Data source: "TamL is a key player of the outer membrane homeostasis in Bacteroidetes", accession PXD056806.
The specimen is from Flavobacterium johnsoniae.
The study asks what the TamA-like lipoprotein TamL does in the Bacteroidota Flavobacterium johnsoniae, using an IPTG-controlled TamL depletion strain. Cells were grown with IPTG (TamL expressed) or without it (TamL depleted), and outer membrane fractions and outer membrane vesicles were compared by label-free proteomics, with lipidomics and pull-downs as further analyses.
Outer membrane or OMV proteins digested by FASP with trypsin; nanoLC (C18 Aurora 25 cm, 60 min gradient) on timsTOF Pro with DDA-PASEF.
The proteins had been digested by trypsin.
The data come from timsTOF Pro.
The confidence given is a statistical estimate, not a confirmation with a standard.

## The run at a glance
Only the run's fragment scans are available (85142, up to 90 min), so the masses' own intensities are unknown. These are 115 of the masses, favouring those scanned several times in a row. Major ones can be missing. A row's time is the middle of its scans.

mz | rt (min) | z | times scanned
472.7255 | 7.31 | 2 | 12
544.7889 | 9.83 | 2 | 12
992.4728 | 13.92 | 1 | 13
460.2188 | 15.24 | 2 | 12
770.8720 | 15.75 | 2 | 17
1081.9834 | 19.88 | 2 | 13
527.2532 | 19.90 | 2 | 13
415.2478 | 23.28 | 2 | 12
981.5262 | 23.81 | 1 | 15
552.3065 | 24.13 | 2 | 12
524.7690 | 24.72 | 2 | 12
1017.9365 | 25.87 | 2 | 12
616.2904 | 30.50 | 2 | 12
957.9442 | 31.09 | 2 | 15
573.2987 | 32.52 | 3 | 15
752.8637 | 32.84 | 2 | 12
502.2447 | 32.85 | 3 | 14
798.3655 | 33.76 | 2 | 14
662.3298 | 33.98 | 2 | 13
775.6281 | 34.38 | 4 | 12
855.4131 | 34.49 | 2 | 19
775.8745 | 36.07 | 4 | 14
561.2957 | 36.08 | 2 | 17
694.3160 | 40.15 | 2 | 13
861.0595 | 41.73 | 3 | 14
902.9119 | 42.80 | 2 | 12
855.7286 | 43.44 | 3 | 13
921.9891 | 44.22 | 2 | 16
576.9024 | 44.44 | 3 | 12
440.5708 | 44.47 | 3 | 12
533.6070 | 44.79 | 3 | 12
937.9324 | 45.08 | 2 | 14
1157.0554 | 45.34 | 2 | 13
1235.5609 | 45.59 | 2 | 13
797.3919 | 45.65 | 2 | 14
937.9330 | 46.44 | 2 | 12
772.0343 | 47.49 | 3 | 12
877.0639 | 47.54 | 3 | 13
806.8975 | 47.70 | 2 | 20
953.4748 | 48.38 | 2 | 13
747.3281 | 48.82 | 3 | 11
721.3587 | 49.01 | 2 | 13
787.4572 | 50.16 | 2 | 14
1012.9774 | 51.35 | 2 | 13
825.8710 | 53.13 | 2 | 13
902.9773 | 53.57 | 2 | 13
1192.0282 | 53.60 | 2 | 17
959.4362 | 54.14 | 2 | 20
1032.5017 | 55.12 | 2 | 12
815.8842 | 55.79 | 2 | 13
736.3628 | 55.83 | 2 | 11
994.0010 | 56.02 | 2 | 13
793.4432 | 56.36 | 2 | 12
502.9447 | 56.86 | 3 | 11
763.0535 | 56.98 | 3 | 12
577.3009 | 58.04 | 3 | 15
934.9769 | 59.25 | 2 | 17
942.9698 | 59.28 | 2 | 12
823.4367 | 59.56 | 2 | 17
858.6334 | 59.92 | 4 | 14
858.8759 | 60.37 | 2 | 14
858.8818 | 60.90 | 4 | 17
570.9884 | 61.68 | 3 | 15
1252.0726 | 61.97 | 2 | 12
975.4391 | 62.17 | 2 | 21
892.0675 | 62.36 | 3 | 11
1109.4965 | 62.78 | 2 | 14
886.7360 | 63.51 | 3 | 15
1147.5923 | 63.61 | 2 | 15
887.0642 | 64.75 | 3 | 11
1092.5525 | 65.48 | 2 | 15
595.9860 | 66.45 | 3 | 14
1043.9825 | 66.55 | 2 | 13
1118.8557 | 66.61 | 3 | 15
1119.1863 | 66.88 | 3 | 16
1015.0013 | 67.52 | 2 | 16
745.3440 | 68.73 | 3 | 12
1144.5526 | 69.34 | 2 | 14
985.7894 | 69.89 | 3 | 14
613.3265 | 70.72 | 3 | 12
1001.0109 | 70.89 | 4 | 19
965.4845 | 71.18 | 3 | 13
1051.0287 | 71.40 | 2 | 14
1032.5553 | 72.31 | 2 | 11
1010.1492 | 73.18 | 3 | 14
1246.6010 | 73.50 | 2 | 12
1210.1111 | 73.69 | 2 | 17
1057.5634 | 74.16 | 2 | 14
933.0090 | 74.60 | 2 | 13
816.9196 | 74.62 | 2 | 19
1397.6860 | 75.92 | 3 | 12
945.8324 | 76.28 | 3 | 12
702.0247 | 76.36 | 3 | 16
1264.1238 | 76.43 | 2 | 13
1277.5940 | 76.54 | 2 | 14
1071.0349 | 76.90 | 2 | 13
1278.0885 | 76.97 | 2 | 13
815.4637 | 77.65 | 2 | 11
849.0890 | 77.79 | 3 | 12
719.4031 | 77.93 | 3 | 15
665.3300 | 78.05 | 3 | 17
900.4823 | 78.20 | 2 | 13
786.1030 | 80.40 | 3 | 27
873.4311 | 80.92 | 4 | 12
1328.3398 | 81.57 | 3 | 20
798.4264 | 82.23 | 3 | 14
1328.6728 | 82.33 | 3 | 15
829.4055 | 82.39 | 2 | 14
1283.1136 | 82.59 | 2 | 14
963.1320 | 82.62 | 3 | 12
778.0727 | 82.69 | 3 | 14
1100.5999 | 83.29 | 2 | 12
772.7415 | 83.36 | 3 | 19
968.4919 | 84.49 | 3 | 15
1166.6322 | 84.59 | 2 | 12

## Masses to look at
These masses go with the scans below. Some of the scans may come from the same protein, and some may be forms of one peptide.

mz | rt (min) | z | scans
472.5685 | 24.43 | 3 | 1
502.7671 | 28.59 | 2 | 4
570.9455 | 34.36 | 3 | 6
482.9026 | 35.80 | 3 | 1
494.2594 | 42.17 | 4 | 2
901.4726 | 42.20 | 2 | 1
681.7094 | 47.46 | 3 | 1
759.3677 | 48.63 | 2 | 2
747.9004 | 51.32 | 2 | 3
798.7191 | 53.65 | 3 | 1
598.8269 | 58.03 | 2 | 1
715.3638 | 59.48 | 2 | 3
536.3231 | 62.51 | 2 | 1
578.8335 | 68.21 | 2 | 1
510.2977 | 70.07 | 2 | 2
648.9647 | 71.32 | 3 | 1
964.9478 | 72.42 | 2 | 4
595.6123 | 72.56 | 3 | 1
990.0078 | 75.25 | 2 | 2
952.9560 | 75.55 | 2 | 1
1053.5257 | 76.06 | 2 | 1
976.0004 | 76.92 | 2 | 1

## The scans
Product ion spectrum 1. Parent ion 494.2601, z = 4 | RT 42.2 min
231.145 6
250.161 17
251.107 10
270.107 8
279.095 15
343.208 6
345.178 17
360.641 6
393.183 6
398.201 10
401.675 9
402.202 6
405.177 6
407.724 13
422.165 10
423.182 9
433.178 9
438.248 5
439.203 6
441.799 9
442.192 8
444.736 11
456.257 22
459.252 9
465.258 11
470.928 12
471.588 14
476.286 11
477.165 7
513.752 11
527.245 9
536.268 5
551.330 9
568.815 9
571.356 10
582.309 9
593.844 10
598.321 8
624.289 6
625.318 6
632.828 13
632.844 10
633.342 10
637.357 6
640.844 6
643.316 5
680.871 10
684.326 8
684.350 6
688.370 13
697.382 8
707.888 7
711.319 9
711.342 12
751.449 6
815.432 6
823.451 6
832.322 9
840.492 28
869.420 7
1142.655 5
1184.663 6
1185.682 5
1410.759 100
Fragment assignments: {"1410.759": "y13", "840.492": "y8", "456.257": "y4", "345.178": "SEK internal", "470.928": "y13+++", "476.286": "y9-NH3++", "551.330": "y5-H2O", "433.178": "b4-H2O", "270.107": "b3-H2O", "751.449": "y7-H2O", "1184.663": "y11", "438.248": "y4-H2O", "643.316": "b6-H2O"}
Putative peptide: ATDYIPESEKASIIAHTK
Confidence in the match: possible
Other possibilities: none close
Protein: Blue (Type 1) copper domain protein (Fjoh_2412, A5FH82), if the peptide is right

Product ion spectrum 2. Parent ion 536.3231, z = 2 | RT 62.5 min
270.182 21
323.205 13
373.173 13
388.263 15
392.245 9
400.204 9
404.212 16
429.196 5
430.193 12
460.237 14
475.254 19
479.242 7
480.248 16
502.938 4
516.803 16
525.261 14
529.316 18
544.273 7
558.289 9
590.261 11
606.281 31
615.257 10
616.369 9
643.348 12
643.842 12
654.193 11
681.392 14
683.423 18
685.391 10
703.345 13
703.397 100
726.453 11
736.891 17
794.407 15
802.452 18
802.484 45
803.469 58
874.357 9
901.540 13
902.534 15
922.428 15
Fragment assignments: {"703.397": "y7", "270.182": "b3", "802.452": "y8", "388.263": "y4", "373.173": "SDLG internal", "901.540": "y9", "685.391": "y7-H2O", "616.369": "y6"}
Putative peptide: GLVVSDLGAIK
Confidence in the match: likely
Other possibilities: GIVVSDLGAIK - unlikely
These differ only by I and L, which have the same mass.
Protein: Candidate beta-glycosidase Glycoside hydrolase family 3 (Fjoh_2042, A5FI94)

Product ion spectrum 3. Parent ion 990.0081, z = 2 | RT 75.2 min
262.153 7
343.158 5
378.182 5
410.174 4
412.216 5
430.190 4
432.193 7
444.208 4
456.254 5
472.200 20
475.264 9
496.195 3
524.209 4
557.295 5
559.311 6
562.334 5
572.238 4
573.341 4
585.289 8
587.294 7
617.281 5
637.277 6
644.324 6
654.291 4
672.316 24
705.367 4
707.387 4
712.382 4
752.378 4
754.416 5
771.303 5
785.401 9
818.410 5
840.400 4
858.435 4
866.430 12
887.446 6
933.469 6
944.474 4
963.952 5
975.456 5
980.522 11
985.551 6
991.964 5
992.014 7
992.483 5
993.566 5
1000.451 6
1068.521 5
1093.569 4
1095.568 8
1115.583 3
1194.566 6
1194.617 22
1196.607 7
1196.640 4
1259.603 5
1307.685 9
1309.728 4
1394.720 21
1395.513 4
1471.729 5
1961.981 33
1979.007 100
Fragment assignments: {"1979.007": "prec", "672.316": "b6", "1194.617": "y10", "1394.720": "y12", "472.200": "b4", "866.430": "y7", "1307.685": "y11", "475.264": "y4", "785.401": "b7", "1095.568": "b10-H2O", "585.289": "b5", "262.153": "y2", "933.469": "y16++", "644.324": "a6", "557.295": "a5", "754.416": "y13++", "444.208": "a4", "1093.569": "y9"}
Putative peptide: IEDNISLTNLDYLNVSR
Confidence in the match: confident
Other possibilities: none close
Protein: Helix-turn-helix-domain containing protein, AraC type (Fjoh_3954, A5FCV9)

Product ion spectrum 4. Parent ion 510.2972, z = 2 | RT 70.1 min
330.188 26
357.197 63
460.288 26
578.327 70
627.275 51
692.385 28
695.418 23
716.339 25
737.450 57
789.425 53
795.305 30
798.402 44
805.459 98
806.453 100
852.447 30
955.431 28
Fragment assignments: {"805.459": "y7", "578.327": "y5", "692.385": "y6"}
Putative peptide: TILNFLNGK
Confidence in the match: probable
Other possibilities: none close
Protein: Helix-turn-helix-domain containing protein, AraC type (Fjoh_3954, A5FCV9)

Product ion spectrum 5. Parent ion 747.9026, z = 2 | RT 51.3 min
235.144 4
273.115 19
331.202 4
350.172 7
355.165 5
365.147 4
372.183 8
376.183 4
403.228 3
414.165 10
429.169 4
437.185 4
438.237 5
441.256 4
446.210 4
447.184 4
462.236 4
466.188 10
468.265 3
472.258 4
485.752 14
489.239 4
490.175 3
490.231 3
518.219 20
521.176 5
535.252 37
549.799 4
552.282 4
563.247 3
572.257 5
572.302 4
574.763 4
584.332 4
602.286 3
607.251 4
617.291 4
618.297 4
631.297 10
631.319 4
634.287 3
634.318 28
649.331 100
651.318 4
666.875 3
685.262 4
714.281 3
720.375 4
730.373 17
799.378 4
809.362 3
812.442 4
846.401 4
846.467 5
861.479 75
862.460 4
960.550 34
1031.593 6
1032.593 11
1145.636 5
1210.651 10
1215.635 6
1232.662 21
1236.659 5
Fragment assignments: {"649.331": "y6", "861.479": "y8", "535.252": "b5", "960.550": "y9", "634.318": "b6", "1232.662": "y12", "518.219": "b5-NH3", "730.373": "b7-NH3", "350.172": "b3", "1215.635": "y12-NH3", "1031.593": "y10", "846.467": "b8", "438.237": "y4", "1145.636": "y11", "235.144": "a2", "447.184": "b4-NH3", "552.282": "y5", "472.258": "y9-NH3++", "446.210": "b4-H2O", "617.291": "b6-NH3"}
Putative peptide: YVSNAVIVPNYGAK
Confidence in the match: confident
Other possibilities: none close
Protein: Ferredoxin subunit of nitrite reductase or a ring-hydroxylating dioxygenase (SAMN05444388_101341, A0A1M5GBM2)

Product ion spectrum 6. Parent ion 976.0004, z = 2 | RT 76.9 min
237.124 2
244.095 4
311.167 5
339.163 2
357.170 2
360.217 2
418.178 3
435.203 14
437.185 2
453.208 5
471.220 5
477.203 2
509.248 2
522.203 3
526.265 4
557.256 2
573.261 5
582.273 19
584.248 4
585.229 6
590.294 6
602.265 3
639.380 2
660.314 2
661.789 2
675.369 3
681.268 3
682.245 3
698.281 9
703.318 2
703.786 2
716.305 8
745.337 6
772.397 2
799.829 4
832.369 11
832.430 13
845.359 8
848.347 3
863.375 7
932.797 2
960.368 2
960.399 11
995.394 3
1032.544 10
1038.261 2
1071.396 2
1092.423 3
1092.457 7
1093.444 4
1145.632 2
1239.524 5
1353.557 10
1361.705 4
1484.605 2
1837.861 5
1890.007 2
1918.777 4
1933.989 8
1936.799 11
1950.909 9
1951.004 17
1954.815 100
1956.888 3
Fragment assignments: {"832.430": "y8", "1032.544": "y10", "590.294": "b5", "573.261": "b5-NH3", "1361.705": "y13", "1145.632": "y11", "477.203": "b4"}
Putative peptide: TNFNISEISLGTWQVGGK
Confidence in the match: probable
Other possibilities: none close
Protein: Aldo/keto reductase (Fjoh_2503, A5FGY2)

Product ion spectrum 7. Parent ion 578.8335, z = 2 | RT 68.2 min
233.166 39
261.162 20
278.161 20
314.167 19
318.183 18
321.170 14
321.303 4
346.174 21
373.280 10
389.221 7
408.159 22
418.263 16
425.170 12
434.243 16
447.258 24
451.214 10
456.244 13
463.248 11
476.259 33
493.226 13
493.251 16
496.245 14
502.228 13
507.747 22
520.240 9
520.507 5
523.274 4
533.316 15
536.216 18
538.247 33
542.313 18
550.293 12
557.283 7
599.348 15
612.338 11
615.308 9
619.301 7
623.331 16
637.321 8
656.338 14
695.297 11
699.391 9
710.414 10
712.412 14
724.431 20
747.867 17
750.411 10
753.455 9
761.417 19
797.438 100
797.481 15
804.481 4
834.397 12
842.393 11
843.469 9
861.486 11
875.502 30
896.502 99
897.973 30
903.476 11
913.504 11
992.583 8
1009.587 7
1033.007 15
Fragment assignments: {"797.438": "y7", "896.502": "y8", "233.166": "a2", "447.258": "b4", "261.162": "b2", "451.214": "SSYL internal", "710.414": "y6", "373.280": "y3", "1009.587": "y9"}
Putative peptide: FIVSSSYLLK
Confidence in the match: confident
Other possibilities: none close
Protein: Beta sliding clamp (dnaN, Q93LM9)

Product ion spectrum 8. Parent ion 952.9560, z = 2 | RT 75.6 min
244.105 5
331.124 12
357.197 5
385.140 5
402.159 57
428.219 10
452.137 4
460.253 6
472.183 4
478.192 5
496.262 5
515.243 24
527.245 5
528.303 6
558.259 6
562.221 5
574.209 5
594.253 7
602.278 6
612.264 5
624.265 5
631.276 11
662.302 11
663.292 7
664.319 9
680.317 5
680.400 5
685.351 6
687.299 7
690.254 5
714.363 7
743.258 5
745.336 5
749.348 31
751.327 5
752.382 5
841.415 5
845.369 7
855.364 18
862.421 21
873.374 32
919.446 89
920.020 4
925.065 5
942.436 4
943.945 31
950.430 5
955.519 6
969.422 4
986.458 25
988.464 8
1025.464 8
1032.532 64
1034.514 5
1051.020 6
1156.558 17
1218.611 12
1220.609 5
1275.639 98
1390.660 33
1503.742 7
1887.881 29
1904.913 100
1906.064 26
Fragment assignments: {"1275.639": "y12", "919.446": "y9", "1032.532": "y10", "402.159": "b4", "1390.660": "y13", "873.374": "b8", "943.945": "prec-H2O++", "749.348": "y7", "986.458": "b9", "515.243": "b5", "862.421": "y8", "855.364": "b8-H2O", "1156.558": "b11", "331.124": "b3", "1218.611": "y11", "662.302": "y6", "1025.464": "b10-H2O", "687.299": "b7", "1503.742": "y14", "460.253": "y4", "558.259": "y5-NH3", "612.264": "b6-H2O", "385.140": "b4-NH3", "752.382": "y14++", "969.422": "b9-NH3"}
Putative peptide: SDQALDGWLGLSSDDGIR
Confidence in the match: confident
Other possibilities: none close
Protein: Candidate beta-glycosidase Glycoside hydrolase family 3 (Fjoh_2042, A5FI94)

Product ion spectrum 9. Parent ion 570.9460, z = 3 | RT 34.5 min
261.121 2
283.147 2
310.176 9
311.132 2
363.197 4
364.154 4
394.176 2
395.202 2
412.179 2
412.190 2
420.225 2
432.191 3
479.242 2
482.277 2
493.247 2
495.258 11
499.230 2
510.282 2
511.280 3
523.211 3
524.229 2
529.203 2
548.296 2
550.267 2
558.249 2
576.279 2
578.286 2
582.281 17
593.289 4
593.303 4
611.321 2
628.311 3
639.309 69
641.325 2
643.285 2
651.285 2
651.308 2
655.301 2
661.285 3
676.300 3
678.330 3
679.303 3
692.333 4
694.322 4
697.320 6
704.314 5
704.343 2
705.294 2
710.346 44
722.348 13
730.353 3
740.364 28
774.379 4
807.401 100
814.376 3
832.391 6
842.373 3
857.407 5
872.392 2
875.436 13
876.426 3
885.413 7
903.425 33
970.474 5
Fragment assignments: no ion series assigned
Putative peptide: unidentified
Part of the spectrum fits: AKYFTEYPAGSGQYK [z=3] - y2 310.176, y4 495.258, b5 611.321, y6 639.309, y7 710.346, b6 740.364, y8 807.401, b7 903.425

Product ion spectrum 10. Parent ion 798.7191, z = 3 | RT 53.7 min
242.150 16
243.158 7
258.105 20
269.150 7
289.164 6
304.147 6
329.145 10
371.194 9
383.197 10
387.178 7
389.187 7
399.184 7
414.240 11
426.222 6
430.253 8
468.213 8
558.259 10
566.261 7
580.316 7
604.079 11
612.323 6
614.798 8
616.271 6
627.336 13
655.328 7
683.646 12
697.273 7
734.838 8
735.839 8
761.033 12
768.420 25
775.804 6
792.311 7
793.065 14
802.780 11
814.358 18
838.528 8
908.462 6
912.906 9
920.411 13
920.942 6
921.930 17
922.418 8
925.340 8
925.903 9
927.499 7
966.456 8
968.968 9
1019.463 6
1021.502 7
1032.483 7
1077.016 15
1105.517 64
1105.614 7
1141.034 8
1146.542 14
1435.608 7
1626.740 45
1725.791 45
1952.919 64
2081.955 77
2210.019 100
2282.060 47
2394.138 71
Fragment assignments: {"2210.019": "y20", "2081.955": "y18", "2394.138": "prec", "1952.919": "y17", "1105.517": "y20++", "1626.740": "y14", "1725.791": "y15", "768.420": "b8", "242.150": "b3", "1077.016": "y19++", "920.411": "y16++", "329.145": "AGAE internal", "371.194": "GAEL internal", "1141.034": "y21++", "734.838": "y12++", "1032.483": "y18-H2O++"}
Putative peptide: IAGAELNVSAEDIDYSNKAEER
Confidence in the match: probable
Other possibilities: none close
Protein: Beta sliding clamp (dnaN, Q93LM9)

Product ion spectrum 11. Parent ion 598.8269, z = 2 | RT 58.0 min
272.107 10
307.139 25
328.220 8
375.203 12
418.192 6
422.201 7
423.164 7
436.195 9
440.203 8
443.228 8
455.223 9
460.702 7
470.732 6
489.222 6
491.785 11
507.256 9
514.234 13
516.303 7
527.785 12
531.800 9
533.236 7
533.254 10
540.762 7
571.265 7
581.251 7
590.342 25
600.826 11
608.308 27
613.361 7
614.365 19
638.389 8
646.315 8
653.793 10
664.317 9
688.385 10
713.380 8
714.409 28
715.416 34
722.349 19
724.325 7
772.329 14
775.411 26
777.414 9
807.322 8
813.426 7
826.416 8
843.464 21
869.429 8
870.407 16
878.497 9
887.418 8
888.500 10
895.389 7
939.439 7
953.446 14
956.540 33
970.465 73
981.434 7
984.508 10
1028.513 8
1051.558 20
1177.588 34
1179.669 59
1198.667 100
Fragment assignments: {"970.465": "y8", "608.308": "y5", "307.139": "y2", "722.349": "y6", "953.446": "y8-NH3", "777.414": "b7", "507.256": "y4", "328.220": "b3", "869.429": "y7"}
Putative peptide: LITFNTSLC[Carbamidomethyl]K
Confidence in the match: probable
Other possibilities: none close
Protein: Helix-turn-helix-domain containing protein, AraC type (Fjoh_3954, A5FCV9)

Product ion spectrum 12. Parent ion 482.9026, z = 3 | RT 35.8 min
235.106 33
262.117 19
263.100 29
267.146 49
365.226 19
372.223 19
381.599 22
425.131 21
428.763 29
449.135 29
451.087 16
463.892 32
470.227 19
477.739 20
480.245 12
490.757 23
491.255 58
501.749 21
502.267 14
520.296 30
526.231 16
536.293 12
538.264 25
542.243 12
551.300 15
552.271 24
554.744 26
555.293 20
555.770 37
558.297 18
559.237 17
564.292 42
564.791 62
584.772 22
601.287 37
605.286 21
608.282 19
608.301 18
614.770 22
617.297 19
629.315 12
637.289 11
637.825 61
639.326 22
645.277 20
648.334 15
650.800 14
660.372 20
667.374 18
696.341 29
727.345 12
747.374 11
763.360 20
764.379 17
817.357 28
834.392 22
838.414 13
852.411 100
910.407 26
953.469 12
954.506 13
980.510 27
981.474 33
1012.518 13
Fragment assignments: {"852.411": "y7", "637.825": "y10++", "564.292": "y9++", "463.892": "y11+++", "980.510": "y8", "538.264": "DFFK internal", "490.757": "y8++", "834.392": "y7-H2O", "555.293": "y9-H2O++", "372.223": "KDK internal", "650.800": "b11++", "838.414": "b7", "480.245": "y4", "629.315": "y10-NH3++"}
Putative peptide: GDFFKDKEDFAK
Confidence in the match: confident
Other possibilities: none close
Protein: Candidate beta-glycosidase Glycoside hydrolase family 3 (Fjoh_2042, A5FI94)

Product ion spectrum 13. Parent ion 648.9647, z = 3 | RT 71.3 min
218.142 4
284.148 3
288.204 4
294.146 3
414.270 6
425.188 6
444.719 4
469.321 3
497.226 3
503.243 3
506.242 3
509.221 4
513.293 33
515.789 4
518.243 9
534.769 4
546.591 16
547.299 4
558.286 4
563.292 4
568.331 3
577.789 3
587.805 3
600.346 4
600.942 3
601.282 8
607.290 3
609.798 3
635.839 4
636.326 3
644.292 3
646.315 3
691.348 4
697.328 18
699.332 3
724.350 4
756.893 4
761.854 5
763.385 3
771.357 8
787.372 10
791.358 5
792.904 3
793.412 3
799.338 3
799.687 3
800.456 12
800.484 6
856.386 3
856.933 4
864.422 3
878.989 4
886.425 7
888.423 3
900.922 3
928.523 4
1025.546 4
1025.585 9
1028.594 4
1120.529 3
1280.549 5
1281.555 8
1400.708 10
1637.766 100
Fragment assignments: {"1637.766": "y14", "697.328": "y12++", "546.591": "y14+++", "518.243": "PFIC[Carbamidomethyl] internal", "1281.555": "y11 iso1", "886.425": "y8", "425.188": "y3", "1280.549": "y11", "761.854": "y13-H2O++", "294.146": "y2", "900.922": "y15++", "1120.529": "y10"}
Putative peptide: GSYPFIC[Carbamidomethyl]SFPGHVAMM[Oxidation]K
Confidence in the match: likely
Other possibilities: GSYPFIC[Carbamidomethyl]SFPGHVAM[Oxidation]MK - unlikely
The fragments leave the site open.
Protein: Blue (Type 1) copper domain protein (Fjoh_2412, A5FH82)

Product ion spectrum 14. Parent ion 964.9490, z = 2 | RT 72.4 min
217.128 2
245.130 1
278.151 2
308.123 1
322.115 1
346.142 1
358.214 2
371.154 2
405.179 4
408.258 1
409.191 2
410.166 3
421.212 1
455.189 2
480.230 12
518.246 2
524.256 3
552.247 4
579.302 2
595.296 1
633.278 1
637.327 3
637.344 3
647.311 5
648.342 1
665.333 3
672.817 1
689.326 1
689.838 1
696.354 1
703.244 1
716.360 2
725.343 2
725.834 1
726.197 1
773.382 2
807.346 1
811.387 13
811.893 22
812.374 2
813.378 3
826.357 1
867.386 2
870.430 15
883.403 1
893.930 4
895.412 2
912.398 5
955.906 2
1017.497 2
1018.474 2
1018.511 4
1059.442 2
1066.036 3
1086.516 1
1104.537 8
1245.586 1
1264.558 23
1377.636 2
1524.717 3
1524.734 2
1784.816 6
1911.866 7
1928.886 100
Fragment assignments: {"1928.886": "prec", "1264.558": "y11", "811.893": "y14++ iso1", "870.430": "y8", "811.387": "y14++", "480.230": "y4", "1104.537": "y10", "1784.816": "y15", "647.311": "b6-H2O", "912.398": "b8", "405.179": "b4", "552.247": "b5", "665.333": "b6", "1524.717": "y13", "518.246": "PFIC[Carbamidomethyl] internal", "409.191": "y3", "579.302": "y5", "358.214": "PFI internal", "1017.497": "y9", "716.360": "y6", "725.343": "b13++", "1059.442": "b9", "1377.636": "y12", "278.151": "y2", "773.382": "y7", "689.326": "y12++", "807.346": "b7-H2O", "826.357": "b15++", "308.123": "b3", "1086.516": "y10-H2O"}
Putative peptide: GSYPFIC[Carbamidomethyl]SFPGHVAMMK
Confidence in the match: confident
Other possibilities: none close
Protein: Blue (Type 1) copper domain protein (Fjoh_2412, A5FH82)

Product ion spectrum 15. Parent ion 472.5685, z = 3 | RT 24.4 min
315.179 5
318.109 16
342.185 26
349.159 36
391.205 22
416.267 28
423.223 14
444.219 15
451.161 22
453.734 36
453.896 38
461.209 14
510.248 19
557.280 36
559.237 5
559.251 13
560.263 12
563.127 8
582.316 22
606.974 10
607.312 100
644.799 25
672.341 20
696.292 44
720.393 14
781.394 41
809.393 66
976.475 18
Fragment assignments: {"607.312": "y5", "809.393": "b7", "696.292": "b6", "781.394": "a7", "453.734": "b8++", "510.248": "y4", "444.219": "b4", "423.223": "y3", "720.393": "y6", "559.251": "b5", "315.179": "b3"}
Putative peptide: SAREDHLPSFEK
Confidence in the match: confident
Other possibilities: none close
Protein: Candidate beta-glycosidase Glycoside hydrolase family 3 (Fjoh_2042, A5FI94)

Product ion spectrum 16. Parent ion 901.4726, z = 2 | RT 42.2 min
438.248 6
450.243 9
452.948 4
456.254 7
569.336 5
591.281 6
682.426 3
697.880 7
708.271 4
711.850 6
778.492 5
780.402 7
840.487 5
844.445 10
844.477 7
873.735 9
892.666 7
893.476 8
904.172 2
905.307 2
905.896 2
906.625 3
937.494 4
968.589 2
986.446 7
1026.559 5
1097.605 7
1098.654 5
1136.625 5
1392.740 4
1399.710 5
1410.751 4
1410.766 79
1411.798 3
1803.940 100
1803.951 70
Fragment assignments: {"1410.766": "y13", "456.254": "y4", "438.248": "y4-H2O", "569.336": "y5", "840.487": "y8", "1399.710": "b13-H2O", "1392.740": "y13-H2O", "682.426": "y6", "968.589": "y9"}
Putative peptide: DYIPESEKASIIAHTK
Confidence in the match: probable
Other possibilities: none close
Protein: Blue (Type 1) copper domain protein (Fjoh_2412, A5FH82)

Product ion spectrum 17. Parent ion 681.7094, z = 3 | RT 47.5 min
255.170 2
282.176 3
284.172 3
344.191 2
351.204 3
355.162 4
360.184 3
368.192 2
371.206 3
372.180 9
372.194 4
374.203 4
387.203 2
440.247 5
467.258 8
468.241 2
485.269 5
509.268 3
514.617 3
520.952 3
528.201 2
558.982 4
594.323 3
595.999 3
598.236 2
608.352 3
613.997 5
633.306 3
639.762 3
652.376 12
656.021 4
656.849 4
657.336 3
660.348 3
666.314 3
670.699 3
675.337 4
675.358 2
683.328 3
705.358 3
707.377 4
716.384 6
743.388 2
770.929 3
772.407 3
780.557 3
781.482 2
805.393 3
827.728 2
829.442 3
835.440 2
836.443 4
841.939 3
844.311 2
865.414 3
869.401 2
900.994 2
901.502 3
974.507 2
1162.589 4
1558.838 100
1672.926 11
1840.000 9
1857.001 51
Fragment assignments: {"1558.838": "y13", "1857.001": "y16", "652.376": "y6", "467.258": "b5-H2O", "485.269": "b5", "355.162": "b4-NH3", "371.206": "NQK internal", "284.172": "y2", "468.241": "b5-NH3"}
Putative peptide: SVGQLPIYYNQKPSAIHK
Confidence in the match: probable
Other possibilities: none close
Protein: Candidate beta-glycosidase Glycoside hydrolase family 3 (Fjoh_2042, A5FI94)

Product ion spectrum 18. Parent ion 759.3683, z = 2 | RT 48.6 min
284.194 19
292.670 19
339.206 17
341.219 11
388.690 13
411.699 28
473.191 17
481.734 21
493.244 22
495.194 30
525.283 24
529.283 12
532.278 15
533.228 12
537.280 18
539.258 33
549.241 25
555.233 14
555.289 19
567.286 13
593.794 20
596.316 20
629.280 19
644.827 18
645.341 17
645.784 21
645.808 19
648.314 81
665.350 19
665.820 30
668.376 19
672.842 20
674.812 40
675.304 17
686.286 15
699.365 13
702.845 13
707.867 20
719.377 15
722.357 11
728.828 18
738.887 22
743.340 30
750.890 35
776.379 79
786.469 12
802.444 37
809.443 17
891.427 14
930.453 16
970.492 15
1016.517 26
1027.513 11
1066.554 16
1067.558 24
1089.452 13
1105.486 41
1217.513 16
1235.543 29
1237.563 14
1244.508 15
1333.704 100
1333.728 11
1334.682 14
Fragment assignments: {"648.314": "y5", "776.379": "y6", "1105.486": "y9", "549.241": "y4", "284.194": "b3", "1217.513": "y10-NH3", "388.690": "y6++"}
Putative peptide: AVIEDDVQVENMR
Confidence in the match: probable
Other possibilities: none close
Protein: Polyprenyl synthetase (Fjoh_1784, A5FJ08)

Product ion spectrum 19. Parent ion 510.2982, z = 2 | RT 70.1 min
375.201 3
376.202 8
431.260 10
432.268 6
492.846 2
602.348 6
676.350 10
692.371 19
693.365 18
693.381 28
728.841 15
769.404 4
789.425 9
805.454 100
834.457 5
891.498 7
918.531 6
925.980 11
Fragment assignments: {"805.454": "y7", "692.371": "y6", "431.260": "y4", "918.531": "y8", "375.201": "LNF internal"}
Putative peptide: TILNFLNGK
Confidence in the match: confident
Other possibilities: none close
Protein: Helix-turn-helix-domain containing protein, AraC type (Fjoh_3954, A5FCV9)

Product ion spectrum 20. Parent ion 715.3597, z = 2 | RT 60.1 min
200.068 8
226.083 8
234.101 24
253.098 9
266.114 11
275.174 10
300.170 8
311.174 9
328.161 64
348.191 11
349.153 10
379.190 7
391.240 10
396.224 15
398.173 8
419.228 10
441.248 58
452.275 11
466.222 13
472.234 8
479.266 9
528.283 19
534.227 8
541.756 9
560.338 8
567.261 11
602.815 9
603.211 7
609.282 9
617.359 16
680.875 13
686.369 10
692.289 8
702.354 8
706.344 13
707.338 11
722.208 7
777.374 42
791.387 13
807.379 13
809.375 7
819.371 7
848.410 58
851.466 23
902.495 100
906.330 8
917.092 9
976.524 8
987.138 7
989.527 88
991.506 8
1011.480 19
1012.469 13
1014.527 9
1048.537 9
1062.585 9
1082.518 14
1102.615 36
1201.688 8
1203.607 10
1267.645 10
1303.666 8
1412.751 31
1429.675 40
Fragment assignments: {"848.410": "y8", "777.374": "y7", "1011.480": "y9", "1082.518": "y10", "706.344": "y6", "348.191": "b3", "419.228": "b4", "391.240": "y3", "541.756": "y10++"}
Putative peptide: YALAYAAGEEFPK
Confidence in the match: probable
Other possibilities: none close
Protein: Beta sliding clamp (dnaN, Q93LM9)
Apparently also in the isolation window: NNVLSPSTLSLER [z=2] - b3 328.161, y5 617.359, y8 902.495, y9 989.527, y10 1102.615

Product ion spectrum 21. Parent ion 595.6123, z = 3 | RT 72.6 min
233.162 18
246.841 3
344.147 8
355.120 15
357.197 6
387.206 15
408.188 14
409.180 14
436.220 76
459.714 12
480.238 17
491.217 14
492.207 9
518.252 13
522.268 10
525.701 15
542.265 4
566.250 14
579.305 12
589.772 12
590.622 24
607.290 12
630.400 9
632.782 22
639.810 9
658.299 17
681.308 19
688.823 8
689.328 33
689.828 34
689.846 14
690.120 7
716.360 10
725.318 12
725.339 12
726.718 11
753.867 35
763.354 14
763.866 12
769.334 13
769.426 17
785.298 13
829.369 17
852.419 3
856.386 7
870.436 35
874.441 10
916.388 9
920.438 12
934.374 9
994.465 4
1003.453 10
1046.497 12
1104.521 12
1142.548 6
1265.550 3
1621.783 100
Compared with scan 14, the neutral mass is about 144.07 Da lighter. The peaks in common include scan 14's y4, y5, y6, y8, y10 and y12++. Shifted by that mass: that scan's b5 to 408.188 (b3 here).
Fragment assignments: {"1621.783": "y14", "753.867": "y13-H2O++", "870.436": "y8", "689.828": "y12++ iso1", "689.328": "y12++", "632.782": "y11++", "681.308": "b5", "480.238": "y4", "408.188": "b3", "1104.521": "y10", "579.305": "y5", "716.360": "y6", "688.823": "b12++", "994.465": "b8-H2O"}
Putative peptide: YPFIC[Carbamidomethyl]SFPGHVAMMK
Confidence in the match: confident
Other possibilities: none close
Protein: Blue (Type 1) copper domain protein (Fjoh_2412, A5FH82)

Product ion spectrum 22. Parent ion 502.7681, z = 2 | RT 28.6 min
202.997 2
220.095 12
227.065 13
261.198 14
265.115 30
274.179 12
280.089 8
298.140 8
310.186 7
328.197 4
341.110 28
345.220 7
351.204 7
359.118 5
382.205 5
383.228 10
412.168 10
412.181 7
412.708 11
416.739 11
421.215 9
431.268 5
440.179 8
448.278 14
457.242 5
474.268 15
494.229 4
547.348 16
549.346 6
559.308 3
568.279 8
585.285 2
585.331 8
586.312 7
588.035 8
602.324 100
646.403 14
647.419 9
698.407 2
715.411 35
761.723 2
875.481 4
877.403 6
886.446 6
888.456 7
Fragment assignments: no ion series assigned
Putative peptide: not identified

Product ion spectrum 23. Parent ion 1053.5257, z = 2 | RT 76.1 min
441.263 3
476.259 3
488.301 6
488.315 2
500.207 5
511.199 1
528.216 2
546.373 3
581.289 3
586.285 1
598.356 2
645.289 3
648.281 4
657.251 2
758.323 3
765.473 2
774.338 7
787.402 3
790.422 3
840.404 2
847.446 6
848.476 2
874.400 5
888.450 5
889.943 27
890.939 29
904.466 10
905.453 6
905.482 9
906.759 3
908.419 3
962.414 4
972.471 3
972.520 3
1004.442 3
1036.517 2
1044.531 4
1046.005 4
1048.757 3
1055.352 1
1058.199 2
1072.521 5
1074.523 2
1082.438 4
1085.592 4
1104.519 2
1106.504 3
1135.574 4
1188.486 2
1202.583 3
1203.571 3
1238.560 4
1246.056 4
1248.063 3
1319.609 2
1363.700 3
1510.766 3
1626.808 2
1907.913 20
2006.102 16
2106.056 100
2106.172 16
Fragment assignments: {"889.943": "y17++", "1907.913": "y18", "904.466": "y9", "488.301": "y4", "847.446": "y8", "1044.531": "prec-H2O++", "1202.583": "b11", "645.289": "PGDFEV internal", "972.471": "b9", "790.422": "y7"}
Putative peptide: VVEPGDFEVMVGGNSTDLLK
Confidence in the match: probable
Other possibilities: none close
Protein: Candidate beta-glycosidase Glycoside hydrolase family 3 (Fjoh_2042, A5FI94)

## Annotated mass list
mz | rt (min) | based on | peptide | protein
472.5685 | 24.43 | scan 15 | SAREDHLPSFEK | Candidate beta-glycosidase Glycoside hydrolase family 3 (A5FI94)
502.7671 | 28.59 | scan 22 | unlabelled | -
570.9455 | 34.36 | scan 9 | unlabelled | -
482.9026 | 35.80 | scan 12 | GDFFKDKEDFAK | Candidate beta-glycosidase Glycoside hydrolase family 3 (A5FI94)
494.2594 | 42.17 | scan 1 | ATDYIPESEKASIIAHTK (uncertain) | Blue (Type 1) copper domain protein (A5FH82), if the peptide is right
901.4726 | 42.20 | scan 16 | DYIPESEKASIIAHTK | Blue (Type 1) copper domain protein (A5FH82)
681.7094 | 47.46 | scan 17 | SVGQLPIYYNQKPSAIHK | Candidate beta-glycosidase Glycoside hydrolase family 3 (A5FI94)
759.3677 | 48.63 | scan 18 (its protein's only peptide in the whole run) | AVIEDDVQVENMR | Polyprenyl synthetase (A5FJ08) (rests on one peptide)
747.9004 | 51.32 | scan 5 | YVSNAVIVPNYGAK | Ferredoxin subunit of nitrite reductase or a ring-hydroxylating dioxygenase (A0A1M5GBM2)
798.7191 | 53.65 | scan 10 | IAGAELNVSAEDIDYSNKAEER | dnaN
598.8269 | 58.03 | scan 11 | LITFNTSLC[Carbamidomethyl]K | Helix-turn-helix-domain containing protein, AraC type (A5FCV9)
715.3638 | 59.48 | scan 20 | YALAYAAGEEFPK | dnaN
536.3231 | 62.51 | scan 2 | GLVVSDLGAIK (I or L uncertain) | Candidate beta-glycosidase Glycoside hydrolase family 3 (A5FI94)
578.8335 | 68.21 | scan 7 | FIVSSSYLLK | dnaN
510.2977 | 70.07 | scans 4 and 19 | TILNFLNGK | Helix-turn-helix-domain containing protein, AraC type (A5FCV9)
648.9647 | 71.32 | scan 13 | GSYPFIC[Carbamidomethyl]SFPGHVAMM[Oxidation]K (site uncertain) | Blue (Type 1) copper domain protein (A5FH82)
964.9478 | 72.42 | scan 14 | GSYPFIC[Carbamidomethyl]SFPGHVAMMK | Blue (Type 1) copper domain protein (A5FH82)
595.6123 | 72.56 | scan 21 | YPFIC[Carbamidomethyl]SFPGHVAMMK | Blue (Type 1) copper domain protein (A5FH82)
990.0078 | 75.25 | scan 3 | IEDNISLTNLDYLNVSR | Helix-turn-helix-domain containing protein, AraC type (A5FCV9)
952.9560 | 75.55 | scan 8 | SDQALDGWLGLSSDDGIR | Candidate beta-glycosidase Glycoside hydrolase family 3 (A5FI94)
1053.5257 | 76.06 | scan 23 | VVEPGDFEVMVGGNSTDLLK | Candidate beta-glycosidase Glycoside hydrolase family 3 (A5FI94)
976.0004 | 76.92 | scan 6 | TNFNISEISLGTWQVGGK | Aldo/keto reductase (A5FGY2)

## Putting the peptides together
- Scans 2, 8, 12, 15, 17 and 23: 6 peptides of Candidate beta-glycosidase Glycoside hydrolase family 3 (Fjoh_2042, A5FI94). These scans cover residues 63-74, 246-257, 298-308, 548-565, 733-750 and 860-879 of its 886 residues.
- Scans 3, 4, 11 and 19: 3 peptides of Helix-turn-helix-domain containing protein, AraC type (Fjoh_3954, A5FCV9). These scans cover residues 52-61, 172-180 and 238-254 of its 354 residues.
- Scans 7, 10 and 20: 3 peptides of Beta sliding clamp (dnaN, Q93LM9). These scans cover residues 3-12, 105-117 and 284-305 of its 372 residues.
- Scans 13, 14, 16 and 21: 3 peptides of Blue (Type 1) copper domain protein (Fjoh_2412, A5FH82). These scans cover residues 118-133 and 151-167 of its 173 residues. Scan 1 may belong here too.